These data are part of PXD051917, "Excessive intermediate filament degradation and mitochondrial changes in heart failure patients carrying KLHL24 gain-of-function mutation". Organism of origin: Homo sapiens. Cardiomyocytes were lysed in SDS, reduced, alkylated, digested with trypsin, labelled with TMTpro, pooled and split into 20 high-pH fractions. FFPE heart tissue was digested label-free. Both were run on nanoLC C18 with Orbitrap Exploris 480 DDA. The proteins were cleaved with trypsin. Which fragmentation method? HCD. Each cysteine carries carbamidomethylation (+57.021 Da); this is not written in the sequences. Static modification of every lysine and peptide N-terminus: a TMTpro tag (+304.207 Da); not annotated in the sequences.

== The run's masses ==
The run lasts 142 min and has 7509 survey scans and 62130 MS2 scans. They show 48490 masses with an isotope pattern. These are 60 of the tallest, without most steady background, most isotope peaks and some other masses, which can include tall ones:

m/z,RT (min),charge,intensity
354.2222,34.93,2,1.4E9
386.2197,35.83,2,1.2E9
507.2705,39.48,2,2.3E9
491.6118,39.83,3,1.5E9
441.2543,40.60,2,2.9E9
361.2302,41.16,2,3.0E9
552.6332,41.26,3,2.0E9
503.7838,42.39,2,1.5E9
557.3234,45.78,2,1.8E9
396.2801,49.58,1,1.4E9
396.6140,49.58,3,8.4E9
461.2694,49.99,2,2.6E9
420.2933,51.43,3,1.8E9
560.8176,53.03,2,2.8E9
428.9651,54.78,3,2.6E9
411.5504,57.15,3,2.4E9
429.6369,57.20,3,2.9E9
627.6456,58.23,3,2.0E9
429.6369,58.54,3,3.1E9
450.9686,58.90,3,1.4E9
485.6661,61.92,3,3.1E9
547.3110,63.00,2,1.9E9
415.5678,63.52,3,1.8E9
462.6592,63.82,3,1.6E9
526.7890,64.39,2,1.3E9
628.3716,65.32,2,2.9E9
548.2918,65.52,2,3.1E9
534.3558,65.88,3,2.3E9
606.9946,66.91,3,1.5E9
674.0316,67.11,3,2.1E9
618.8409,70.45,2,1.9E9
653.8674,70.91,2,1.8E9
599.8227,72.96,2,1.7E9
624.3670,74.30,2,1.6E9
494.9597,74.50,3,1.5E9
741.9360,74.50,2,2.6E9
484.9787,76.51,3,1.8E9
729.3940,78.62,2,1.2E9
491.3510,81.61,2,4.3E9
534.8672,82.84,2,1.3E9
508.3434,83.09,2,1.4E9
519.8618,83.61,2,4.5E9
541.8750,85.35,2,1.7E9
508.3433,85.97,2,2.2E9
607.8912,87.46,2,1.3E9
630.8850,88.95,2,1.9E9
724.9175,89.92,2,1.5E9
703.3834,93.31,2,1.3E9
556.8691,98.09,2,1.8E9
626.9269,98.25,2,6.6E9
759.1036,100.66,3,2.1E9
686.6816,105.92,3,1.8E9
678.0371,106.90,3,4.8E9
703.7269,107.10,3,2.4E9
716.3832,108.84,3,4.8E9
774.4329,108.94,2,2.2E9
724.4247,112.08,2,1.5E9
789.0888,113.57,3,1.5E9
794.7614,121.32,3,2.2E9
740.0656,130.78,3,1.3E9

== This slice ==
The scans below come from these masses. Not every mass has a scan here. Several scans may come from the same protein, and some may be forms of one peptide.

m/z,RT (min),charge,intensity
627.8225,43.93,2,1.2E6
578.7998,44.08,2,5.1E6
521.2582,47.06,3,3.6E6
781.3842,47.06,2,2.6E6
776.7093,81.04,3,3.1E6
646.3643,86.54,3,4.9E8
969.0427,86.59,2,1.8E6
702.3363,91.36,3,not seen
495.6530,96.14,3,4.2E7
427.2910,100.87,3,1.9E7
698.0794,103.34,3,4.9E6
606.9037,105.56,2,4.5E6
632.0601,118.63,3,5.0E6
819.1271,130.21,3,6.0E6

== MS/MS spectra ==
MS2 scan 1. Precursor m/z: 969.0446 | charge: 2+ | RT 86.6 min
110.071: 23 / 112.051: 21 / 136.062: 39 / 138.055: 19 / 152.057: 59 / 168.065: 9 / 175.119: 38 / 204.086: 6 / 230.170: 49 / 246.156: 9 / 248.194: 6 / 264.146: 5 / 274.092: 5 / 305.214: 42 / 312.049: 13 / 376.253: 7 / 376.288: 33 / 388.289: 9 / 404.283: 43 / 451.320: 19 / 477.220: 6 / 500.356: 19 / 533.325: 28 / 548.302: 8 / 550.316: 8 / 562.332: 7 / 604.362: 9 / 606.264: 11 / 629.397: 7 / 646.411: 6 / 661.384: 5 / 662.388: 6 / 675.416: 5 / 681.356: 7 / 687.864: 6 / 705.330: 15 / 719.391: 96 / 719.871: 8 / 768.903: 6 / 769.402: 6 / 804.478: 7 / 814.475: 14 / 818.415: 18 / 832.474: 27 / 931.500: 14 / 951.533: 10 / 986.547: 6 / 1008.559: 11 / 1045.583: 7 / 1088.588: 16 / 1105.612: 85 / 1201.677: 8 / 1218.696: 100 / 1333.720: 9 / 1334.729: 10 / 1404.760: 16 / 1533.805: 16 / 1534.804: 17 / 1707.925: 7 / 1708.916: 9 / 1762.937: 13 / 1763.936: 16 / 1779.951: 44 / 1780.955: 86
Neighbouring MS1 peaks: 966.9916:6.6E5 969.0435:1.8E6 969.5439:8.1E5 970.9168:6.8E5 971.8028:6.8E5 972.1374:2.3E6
Proposed sequence: VEADIPGHGQEVLIR
Confidence: 99%
Protein: Myoglobin (MB, P02144)
Fragment matches: y11 (1218.696), b4 (719.391), y10 (1105.612), b1 (404.283), whole tag (305.214), y1 (175.119), a1 (376.288), b2 (533.325), b5 (832.474), immonium H (110.071), y4 (500.356), y14 13C (1534.804), y13 (1404.760), y14 (1533.805), y10-17 (1088.588), y7 (814.475), internal PGHGQE (606.264), y9 (1008.559), y8 (951.533), y12 13C (1334.729), y12 (1333.720), b3 (604.362), y11-17 (1201.677), y5 (629.397), a5 (804.478), internal PGHGQ (477.220), b7 (986.547), b12(2+) 13C (769.402), b12(2+) (768.903)

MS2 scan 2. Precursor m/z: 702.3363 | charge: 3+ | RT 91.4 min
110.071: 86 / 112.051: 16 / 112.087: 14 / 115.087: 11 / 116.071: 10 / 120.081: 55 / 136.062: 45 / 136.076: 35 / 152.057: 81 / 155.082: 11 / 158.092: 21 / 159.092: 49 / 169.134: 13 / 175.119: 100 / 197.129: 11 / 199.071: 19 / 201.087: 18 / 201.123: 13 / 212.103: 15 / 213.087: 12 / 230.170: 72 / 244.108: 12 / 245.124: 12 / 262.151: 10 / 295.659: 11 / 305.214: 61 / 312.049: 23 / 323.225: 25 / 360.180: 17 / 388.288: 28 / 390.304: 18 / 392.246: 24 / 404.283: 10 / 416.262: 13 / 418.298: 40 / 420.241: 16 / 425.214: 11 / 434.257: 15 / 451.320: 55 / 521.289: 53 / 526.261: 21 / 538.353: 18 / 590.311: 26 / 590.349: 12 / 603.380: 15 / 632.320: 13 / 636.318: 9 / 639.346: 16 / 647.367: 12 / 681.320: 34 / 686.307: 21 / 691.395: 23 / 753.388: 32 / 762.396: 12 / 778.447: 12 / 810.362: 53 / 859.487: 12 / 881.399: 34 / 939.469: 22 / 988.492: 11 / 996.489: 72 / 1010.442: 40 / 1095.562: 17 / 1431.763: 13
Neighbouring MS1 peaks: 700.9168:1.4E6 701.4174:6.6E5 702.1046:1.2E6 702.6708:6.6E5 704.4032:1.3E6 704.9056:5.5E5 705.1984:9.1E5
Proposed sequence: SECEAEVGWNLTYSR
Confidence: 99%
Protein: START domain-containing protein 10 (STARD10, Q9Y365)
Fragment matches: y1 (175.119), y8 (996.489), whole tag (305.214), b2 (521.289), b4 (810.362), immonium W (159.092), b6 (1010.442), immonium Y (136.076), b3 (681.320), b5 (881.399), y6 (753.388), b1 (392.246), y7 (939.469), y4 (526.261), y1-17 (158.092), y9 (1095.562), y5 (639.346), immonium R-17 (112.087), y2-17 (245.124), y3 (425.214), y2 (262.151)

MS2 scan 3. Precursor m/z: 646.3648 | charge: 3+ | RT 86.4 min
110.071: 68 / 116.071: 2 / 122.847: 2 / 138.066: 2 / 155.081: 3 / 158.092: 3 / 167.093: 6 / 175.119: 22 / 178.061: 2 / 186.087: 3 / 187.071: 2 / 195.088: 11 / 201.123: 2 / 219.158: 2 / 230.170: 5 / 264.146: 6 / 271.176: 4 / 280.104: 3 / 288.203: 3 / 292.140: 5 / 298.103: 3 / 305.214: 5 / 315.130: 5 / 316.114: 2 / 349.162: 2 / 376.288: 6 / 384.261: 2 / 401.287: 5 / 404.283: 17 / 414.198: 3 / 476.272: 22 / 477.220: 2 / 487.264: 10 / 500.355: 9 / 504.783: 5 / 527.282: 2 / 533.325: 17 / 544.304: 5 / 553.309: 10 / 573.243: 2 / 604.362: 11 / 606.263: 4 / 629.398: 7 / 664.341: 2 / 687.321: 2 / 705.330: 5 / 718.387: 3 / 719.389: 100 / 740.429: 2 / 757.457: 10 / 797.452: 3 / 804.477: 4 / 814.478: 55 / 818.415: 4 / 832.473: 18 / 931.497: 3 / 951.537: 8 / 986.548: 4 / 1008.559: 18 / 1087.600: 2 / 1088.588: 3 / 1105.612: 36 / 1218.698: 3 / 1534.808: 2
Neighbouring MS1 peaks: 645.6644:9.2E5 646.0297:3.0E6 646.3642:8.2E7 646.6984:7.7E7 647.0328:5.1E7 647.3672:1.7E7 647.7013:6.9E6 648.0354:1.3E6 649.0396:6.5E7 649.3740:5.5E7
The same neutral mass as scan 1, in a different charge state and at about the same time. Recurring here: scan 1's y1, y4, y5, y7, y8, y9, y10 and y11.
Proposed sequence: VEADIPGHGQEVLIR
Confidence: 99%
Protein: Myoglobin (MB, P02144)
Fragment matches: b4 (719.389), immonium H (110.071), y7 (814.478), y10 (1105.612), y8(2+) (476.272), y1 (175.119), y9 (1008.559), b5 (832.473), b1 (404.283), b2 (533.325), b3 (604.362), internal GH (195.088), y10(2+) (553.309), y6 (757.457), y4 (500.355), y8 (951.537), y5 (629.398), internal GH-28 (167.093), a1 (376.288), internal PGH (292.140), y3 (401.287), y9(2+) (504.783), y10-18(2+) (544.304), internal GQE (315.130), whole tag (305.214), b7 (986.548), y2-17 (271.176), a5 (804.477), internal PGHGQE (606.263), y2 (288.203), internal PG (155.081), y7-17 (797.452), y11 (1218.698), y1-17 (158.092), internal GQEV (414.198), y10-17 (1088.588), internal EAD-18 (298.103), internal GQ (186.087), internal PGHGQ (477.220), internal PGHG (349.162), y10-18 (1087.600), y6-17 (740.429), y3-17 (384.261), internal EAD (316.114), internal AD (187.071)

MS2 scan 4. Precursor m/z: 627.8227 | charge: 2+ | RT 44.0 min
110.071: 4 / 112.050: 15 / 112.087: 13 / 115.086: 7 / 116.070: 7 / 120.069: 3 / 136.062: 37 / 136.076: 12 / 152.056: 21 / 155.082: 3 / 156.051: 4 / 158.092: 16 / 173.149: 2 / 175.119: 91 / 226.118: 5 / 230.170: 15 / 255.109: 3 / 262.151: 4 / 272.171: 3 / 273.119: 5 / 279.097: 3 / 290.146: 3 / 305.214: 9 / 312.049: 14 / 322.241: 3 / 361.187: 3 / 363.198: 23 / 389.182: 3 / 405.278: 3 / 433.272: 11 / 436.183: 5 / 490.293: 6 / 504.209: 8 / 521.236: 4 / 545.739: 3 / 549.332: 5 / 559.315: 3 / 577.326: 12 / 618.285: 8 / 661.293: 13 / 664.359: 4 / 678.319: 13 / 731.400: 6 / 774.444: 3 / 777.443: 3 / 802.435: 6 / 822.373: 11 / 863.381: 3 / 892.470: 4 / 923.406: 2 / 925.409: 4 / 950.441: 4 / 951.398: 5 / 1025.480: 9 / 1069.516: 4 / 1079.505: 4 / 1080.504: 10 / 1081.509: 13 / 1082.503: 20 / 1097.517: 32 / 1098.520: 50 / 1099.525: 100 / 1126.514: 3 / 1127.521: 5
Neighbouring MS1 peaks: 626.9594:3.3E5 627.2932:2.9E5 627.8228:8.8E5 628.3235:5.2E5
Proposed sequence: QGSPGAYDR
Confidence: 99%
Protein: NEDD4-like E3 ubiquitin-protein ligase WWP2 (WWP2, O00308)
Fragment matches: y1 (175.119), y1-17 (158.092), immonium R-17 (112.087), y6 (678.319), y6-17 (661.293), b3 (577.326), immonium Y (136.076), b1 (433.272), y8 (822.373), whole tag (305.214), internal PGAYD (504.209), b2 (490.293), b5 (731.400), b6 (802.435), internal PGA (226.118), y2-17 (273.119), a3 (549.332), y3-17 (436.183), y2 (290.146), a1 (405.278), internal PGAY (389.182), a6 (774.444), b3-18 (559.315)

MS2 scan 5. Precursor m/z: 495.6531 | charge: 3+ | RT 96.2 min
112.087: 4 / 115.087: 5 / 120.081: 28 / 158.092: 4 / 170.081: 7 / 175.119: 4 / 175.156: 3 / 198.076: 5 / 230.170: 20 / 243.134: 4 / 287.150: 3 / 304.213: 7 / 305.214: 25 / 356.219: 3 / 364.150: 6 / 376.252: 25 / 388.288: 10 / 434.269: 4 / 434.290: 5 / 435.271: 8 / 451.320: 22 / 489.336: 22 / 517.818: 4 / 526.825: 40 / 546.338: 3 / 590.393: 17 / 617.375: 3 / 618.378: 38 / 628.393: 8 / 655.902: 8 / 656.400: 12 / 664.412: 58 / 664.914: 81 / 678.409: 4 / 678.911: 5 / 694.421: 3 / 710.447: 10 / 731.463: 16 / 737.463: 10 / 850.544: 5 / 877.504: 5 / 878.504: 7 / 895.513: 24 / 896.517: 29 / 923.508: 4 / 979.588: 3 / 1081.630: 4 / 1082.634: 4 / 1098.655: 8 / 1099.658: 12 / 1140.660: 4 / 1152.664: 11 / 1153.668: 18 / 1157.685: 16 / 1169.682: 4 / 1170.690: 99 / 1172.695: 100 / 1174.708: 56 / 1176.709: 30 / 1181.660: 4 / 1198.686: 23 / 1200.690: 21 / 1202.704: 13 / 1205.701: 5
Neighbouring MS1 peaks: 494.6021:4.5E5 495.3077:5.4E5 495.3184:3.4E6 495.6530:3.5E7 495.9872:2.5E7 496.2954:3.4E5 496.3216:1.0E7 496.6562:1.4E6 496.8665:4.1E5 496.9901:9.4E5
Proposed sequence: ALELFRK
Confidence: 98%
Protein: Myoglobin (MB, P02144)
Fragment matches: b3 (618.378), immonium F (120.081), whole tag (305.214), b1 (376.252), b2 (489.336), y1 (451.320), b4 (731.463), y3-17 (737.463), y2(2+) (304.213), y4(2+) (434.290), y4-17 (850.544), immonium R-17 (112.087), b6(2+) (517.818), y5-17 (979.588)

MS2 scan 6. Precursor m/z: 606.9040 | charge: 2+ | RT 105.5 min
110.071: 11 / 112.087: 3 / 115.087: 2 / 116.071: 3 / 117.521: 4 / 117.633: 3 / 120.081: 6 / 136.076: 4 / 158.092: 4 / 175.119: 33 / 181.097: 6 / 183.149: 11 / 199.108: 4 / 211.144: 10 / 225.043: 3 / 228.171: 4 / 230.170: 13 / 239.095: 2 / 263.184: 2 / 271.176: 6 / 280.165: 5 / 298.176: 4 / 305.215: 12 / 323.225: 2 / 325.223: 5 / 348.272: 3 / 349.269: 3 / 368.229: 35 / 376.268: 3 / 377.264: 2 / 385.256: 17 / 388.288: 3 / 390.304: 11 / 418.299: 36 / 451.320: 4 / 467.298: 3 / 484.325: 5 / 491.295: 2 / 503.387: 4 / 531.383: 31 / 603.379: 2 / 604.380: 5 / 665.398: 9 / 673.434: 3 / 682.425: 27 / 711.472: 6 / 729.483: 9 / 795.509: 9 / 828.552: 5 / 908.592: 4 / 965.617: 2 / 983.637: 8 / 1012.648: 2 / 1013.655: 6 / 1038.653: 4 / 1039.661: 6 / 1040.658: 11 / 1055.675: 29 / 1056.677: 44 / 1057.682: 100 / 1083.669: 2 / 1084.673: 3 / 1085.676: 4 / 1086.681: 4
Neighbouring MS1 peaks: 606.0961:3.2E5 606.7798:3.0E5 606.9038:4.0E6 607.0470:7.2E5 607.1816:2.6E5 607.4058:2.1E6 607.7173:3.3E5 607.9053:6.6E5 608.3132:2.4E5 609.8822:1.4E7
Proposed sequence: LIPTVPLR
Confidence: 98%
Protein: RNA N(6)-adenosine-methyltransferase METTL16 (METTL16, Q86W50)
Fragment matches: b1 (418.299), y3-17 (368.229), y1 (175.119), b2 (531.383), y6 (682.425), y3 (385.256), whole tag (305.215), a1 (390.304), b4 (729.483), y7 (795.509), y6-17 (665.398), b4-18 (711.472), y2-17 (271.176), b5 (828.552), internal PTV-18 (280.165), y4 (484.325), a2 (503.387), y1-17 (158.092), internal PTV (298.176), immonium R-17 (112.087), y4-17 (467.298)

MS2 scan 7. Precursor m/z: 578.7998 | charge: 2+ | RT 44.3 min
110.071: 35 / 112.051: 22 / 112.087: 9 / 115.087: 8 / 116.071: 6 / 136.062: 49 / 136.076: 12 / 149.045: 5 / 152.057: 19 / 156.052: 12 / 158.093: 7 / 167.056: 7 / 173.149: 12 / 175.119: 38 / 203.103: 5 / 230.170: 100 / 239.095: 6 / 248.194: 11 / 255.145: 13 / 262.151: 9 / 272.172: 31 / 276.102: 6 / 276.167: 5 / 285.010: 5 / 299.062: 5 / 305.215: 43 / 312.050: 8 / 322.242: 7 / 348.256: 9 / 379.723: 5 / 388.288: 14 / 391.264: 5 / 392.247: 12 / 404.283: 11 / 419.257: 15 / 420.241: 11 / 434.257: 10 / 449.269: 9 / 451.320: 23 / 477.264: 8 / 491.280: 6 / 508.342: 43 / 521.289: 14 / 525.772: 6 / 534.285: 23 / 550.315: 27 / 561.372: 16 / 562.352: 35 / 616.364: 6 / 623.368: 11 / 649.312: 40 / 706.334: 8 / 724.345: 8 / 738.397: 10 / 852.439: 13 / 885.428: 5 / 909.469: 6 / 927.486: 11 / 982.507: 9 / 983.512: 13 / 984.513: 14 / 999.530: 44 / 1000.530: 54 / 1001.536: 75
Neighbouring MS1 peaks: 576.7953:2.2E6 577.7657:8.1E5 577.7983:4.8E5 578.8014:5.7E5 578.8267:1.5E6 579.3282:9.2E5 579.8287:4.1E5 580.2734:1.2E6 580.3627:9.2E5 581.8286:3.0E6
Proposed sequence: SSGGYEPR
Confidence: 90%
Protein: RNA-binding protein FUS (FUS, P35637)
Fragment matches: whole tag (305.215), y1 (175.119), y2 (272.172), y2-17 (255.145), immonium Y (136.076), b1 (392.247), immonium R-17 (112.087), y1-17 (158.093), b6 (885.428)

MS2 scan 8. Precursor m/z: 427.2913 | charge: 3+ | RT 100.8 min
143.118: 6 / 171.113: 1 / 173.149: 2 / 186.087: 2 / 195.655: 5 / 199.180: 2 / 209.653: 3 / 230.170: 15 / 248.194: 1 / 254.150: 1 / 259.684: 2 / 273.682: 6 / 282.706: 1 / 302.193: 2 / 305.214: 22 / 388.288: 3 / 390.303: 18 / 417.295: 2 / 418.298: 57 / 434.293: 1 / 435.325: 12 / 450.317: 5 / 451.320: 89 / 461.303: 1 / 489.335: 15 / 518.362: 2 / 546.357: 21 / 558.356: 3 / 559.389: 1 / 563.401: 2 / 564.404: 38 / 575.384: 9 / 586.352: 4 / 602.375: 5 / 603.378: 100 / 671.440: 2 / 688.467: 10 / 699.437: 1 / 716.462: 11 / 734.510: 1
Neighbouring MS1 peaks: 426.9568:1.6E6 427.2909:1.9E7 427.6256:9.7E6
Proposed sequence: ALGGILK
Confidence: 75%
Other contenders: ALGGLLK (prob. 10%); AIGGIIK (prob. 10%)
The sequence fits with Ile and with Leu.
Protein: Myoglobin (MB, P02144) (or a close relative)
Fragment matches for the leading candidate: b4 (603.378), y1 (451.320), y2 (564.404), whole tag (305.214), b3 (546.357), b2 (489.335), b5 (716.462), a5 (688.467), a4 (575.384), internal LG-28 (143.118), a3 (518.362), y1-17 (434.293), y4 (734.510), internal LG (171.113), y2(2+) (282.706)

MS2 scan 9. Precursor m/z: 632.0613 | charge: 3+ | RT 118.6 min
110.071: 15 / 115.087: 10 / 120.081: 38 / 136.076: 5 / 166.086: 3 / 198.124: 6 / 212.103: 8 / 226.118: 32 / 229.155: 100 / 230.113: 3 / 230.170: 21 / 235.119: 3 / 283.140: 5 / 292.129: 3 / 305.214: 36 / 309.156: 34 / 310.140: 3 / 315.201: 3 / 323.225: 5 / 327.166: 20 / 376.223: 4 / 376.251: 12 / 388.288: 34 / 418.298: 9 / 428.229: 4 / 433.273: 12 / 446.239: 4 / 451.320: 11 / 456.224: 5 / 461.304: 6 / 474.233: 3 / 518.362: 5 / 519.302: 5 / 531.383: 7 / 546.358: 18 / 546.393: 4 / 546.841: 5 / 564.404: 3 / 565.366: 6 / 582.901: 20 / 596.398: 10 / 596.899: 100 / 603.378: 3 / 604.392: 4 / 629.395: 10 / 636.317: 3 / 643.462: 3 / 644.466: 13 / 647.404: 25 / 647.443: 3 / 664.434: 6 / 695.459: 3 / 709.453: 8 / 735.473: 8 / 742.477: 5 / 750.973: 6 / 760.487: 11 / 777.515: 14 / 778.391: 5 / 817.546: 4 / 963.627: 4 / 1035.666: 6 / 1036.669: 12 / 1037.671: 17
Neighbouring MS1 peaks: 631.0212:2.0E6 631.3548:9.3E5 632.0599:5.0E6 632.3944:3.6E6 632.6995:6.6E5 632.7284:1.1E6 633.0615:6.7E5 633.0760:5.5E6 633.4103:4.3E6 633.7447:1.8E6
Proposed sequence: AGLTLKPQTFPL
Confidence: 99%
Protein: BOS complex subunit NOMO1 (NOMO1, Q15155) (or a close relative)
Fragment matches: y2 (229.155), b6(2+) (596.899), immonium F (120.081), whole tag (305.214), internal PQT-18 (309.156), internal PQ (226.118), b4 (647.404), internal PQT (327.166), b3 (546.358), b2 (433.273), b1 (376.251), b5 (760.487), b4-18 (629.395), internal QT-18 (212.103), b8(2+) (709.453), b9-18(2+) (750.973), internal PQ-28 (198.124), b5-18 (742.477), a3 (518.362), y3 (376.223), internal LK (546.393), internal QT (230.113), internal TLK (647.443), internal PQTF (474.233)

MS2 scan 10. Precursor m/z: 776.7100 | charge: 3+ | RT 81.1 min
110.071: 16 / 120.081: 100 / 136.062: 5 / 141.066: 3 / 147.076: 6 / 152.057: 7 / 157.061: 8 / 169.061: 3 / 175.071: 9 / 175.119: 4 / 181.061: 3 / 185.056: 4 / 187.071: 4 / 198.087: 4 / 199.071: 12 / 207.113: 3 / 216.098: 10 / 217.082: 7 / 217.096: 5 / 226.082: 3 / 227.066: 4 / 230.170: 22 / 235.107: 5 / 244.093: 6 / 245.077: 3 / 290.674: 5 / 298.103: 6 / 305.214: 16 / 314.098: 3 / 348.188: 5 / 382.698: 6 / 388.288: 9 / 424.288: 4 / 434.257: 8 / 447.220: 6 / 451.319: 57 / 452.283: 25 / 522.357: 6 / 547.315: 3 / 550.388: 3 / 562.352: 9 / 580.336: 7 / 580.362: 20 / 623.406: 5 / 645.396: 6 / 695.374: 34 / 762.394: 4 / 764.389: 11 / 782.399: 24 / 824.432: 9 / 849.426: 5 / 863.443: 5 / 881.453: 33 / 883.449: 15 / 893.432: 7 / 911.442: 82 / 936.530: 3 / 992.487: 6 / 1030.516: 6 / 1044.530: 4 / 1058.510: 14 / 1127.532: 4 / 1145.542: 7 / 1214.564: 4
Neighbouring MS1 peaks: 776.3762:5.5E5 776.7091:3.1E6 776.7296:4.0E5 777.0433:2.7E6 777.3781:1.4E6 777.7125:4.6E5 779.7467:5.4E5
Proposed sequence: FQDSEFSSSQGEDEK
Confidence: 99%
Protein: Soluble lamin-associated protein of 75 kDa (FAM169A, Q9Y6X4)
Fragment matches: immonium F (120.081), b5 (911.442), y1 (451.319), b3 (695.374), y5 (881.453), b1 (452.283), b4 (782.399), y2 (580.362), whole tag (305.214), a5 (883.449), b6 (1058.510), internal SE-18 (199.071), b4-18 (764.389), internal SQ (216.098), y2-18 (562.352), y4 (824.432), internal SS (175.071), internal SS-18 (157.061), internal SE (217.082), b7 (1145.542), b5-18 (893.432), b2 (580.336), internal QD (244.093), y6-17 (992.487), a6 (1030.516), internal SS-28 (147.076), internal FS-18 (217.096), internal FS (235.107), y5-18 (863.443), a1 (424.288), internal GE (187.071), b8-18 (1214.564), internal SQ-18 (198.087), b7-18 (1127.532), internal ED-18 (227.066), internal ED (245.077), internal GE-18 (169.061), internal FS-28 (207.113)

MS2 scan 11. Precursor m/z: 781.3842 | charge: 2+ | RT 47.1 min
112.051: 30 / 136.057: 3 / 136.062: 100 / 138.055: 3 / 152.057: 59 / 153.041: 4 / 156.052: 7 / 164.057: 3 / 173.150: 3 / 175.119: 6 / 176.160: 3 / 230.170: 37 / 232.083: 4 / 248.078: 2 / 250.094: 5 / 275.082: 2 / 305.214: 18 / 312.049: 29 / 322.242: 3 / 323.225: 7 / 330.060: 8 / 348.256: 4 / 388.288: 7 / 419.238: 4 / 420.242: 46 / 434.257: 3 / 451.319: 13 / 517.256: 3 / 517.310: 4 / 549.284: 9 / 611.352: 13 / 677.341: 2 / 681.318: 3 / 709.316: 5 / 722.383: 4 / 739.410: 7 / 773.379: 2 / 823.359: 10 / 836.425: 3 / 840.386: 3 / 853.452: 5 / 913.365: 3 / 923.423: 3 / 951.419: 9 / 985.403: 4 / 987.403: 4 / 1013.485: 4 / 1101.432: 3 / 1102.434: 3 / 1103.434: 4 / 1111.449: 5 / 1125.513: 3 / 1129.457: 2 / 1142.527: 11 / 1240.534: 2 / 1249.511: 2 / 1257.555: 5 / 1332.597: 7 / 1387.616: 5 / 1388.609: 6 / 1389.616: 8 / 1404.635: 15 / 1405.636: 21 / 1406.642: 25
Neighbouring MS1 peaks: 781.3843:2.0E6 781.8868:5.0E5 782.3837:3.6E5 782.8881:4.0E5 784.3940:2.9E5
Proposed sequence: N[Deamidated]ECNQCK
Confidence: 99%
Protein: RNA-binding protein FUS (FUS, P35637)
Fragment matches: b1 (420.242), whole tag (305.214), y1 (451.319), y2 (611.352), y6 (1142.527), b4 (823.359), b2 (549.284), b5 (951.419), y3 (739.410), b6 (1111.449), b3 (709.316), y4 (853.452), y5 (1013.485), y3-17 (722.383), y4-17 (836.425), a3 (681.318), a5 (923.423)

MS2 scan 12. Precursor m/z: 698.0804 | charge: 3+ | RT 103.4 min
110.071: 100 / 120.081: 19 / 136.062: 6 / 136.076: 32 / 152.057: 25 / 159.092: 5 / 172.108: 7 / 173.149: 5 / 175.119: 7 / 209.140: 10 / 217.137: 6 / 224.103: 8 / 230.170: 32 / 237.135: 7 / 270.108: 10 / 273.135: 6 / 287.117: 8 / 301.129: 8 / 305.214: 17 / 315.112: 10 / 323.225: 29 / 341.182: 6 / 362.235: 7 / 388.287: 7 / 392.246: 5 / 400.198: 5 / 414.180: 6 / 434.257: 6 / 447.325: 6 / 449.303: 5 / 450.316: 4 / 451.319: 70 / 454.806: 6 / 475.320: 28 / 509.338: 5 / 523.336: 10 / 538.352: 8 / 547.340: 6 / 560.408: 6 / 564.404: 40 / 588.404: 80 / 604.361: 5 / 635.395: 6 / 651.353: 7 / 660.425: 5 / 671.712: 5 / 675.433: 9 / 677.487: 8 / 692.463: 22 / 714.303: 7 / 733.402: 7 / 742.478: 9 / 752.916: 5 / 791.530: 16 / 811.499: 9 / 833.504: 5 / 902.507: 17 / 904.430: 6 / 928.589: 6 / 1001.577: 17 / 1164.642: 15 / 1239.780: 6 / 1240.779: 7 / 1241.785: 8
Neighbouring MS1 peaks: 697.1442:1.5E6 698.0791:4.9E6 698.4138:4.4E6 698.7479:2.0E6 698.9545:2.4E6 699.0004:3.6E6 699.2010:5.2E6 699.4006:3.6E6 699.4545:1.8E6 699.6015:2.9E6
Proposed sequence: GLLPGCVYHVQLK
Confidence: 99%
Protein: BOS complex subunit NOMO1 (NOMO1, Q15155) (or a close relative)
Fragment matches: immonium H (110.071), b3 (588.404), y1 (451.319), y2 (564.404), immonium Y (136.076), b2 (475.320), y3 (692.463), b6 (902.507), b7 (1001.577), whole tag (305.214), y4 (791.530), b8 (1164.642), internal HV-28 (209.140), internal PGC (315.112), y3-17 (675.433), b5 (742.478), internal YH (301.129), b1 (362.235), internal PGCVYH (714.303), b9(2+) (651.353), internal HV (237.135), internal YH-28 (273.135), a3 (560.408), a2 (447.325), y5 (928.589), internal PGCV (414.180), internal VYH (400.198), y10(2+) (752.916)

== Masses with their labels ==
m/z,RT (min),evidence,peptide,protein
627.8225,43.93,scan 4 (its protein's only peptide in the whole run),QGSPGAYDR,WWP2 (rests on one peptide)
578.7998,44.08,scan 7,SSGGYEPR,FUS
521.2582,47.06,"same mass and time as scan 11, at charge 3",N[Deamidated]ECNQCK,FUS
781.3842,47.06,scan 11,N[Deamidated]ECNQCK,FUS
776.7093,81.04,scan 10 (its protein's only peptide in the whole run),FQDSEFSSSQGEDEK,FAM169A (rests on one peptide)
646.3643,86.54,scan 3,VEADIPGHGQEVLIR,MB
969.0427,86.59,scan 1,VEADIPGHGQEVLIR,MB
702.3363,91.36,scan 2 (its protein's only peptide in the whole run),SECEAEVGWNLTYSR,STARD10 (rests on one peptide)
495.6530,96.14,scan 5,ALELFRK,MB
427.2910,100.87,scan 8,ALGGILK (I or L uncertain),MB (or a close relative)
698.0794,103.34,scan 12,GLLPGCVYHVQLK,NOMO1 (or a close relative)
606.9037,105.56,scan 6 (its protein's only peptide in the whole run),LIPTVPLR,METTL16 (rests on one peptide)
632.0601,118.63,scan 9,AGLTLKPQTFPL,NOMO1 (or a close relative)
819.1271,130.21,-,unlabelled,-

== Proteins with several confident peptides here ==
- Scans 1, 3, 5 and 8: 3 peptides of Myoglobin (MB, P02144). These scans cover residues 18-32, 72-78 and 135-141 of its 154 residues. 1 of the peptides could also come from a close relative.
- Scans 7 and 11: 2 peptides of RNA-binding protein FUS (FUS, P35637). These scans cover residues 235-242 and 442-448 of its 526 residues.
- Scans 9 and 12: 2 peptides of BOS complex subunit NOMO1 (NOMO1, Q15155). These scans cover residues 475-486 and 1007-1019 of its 1222 residues. Each could also come from a close relative.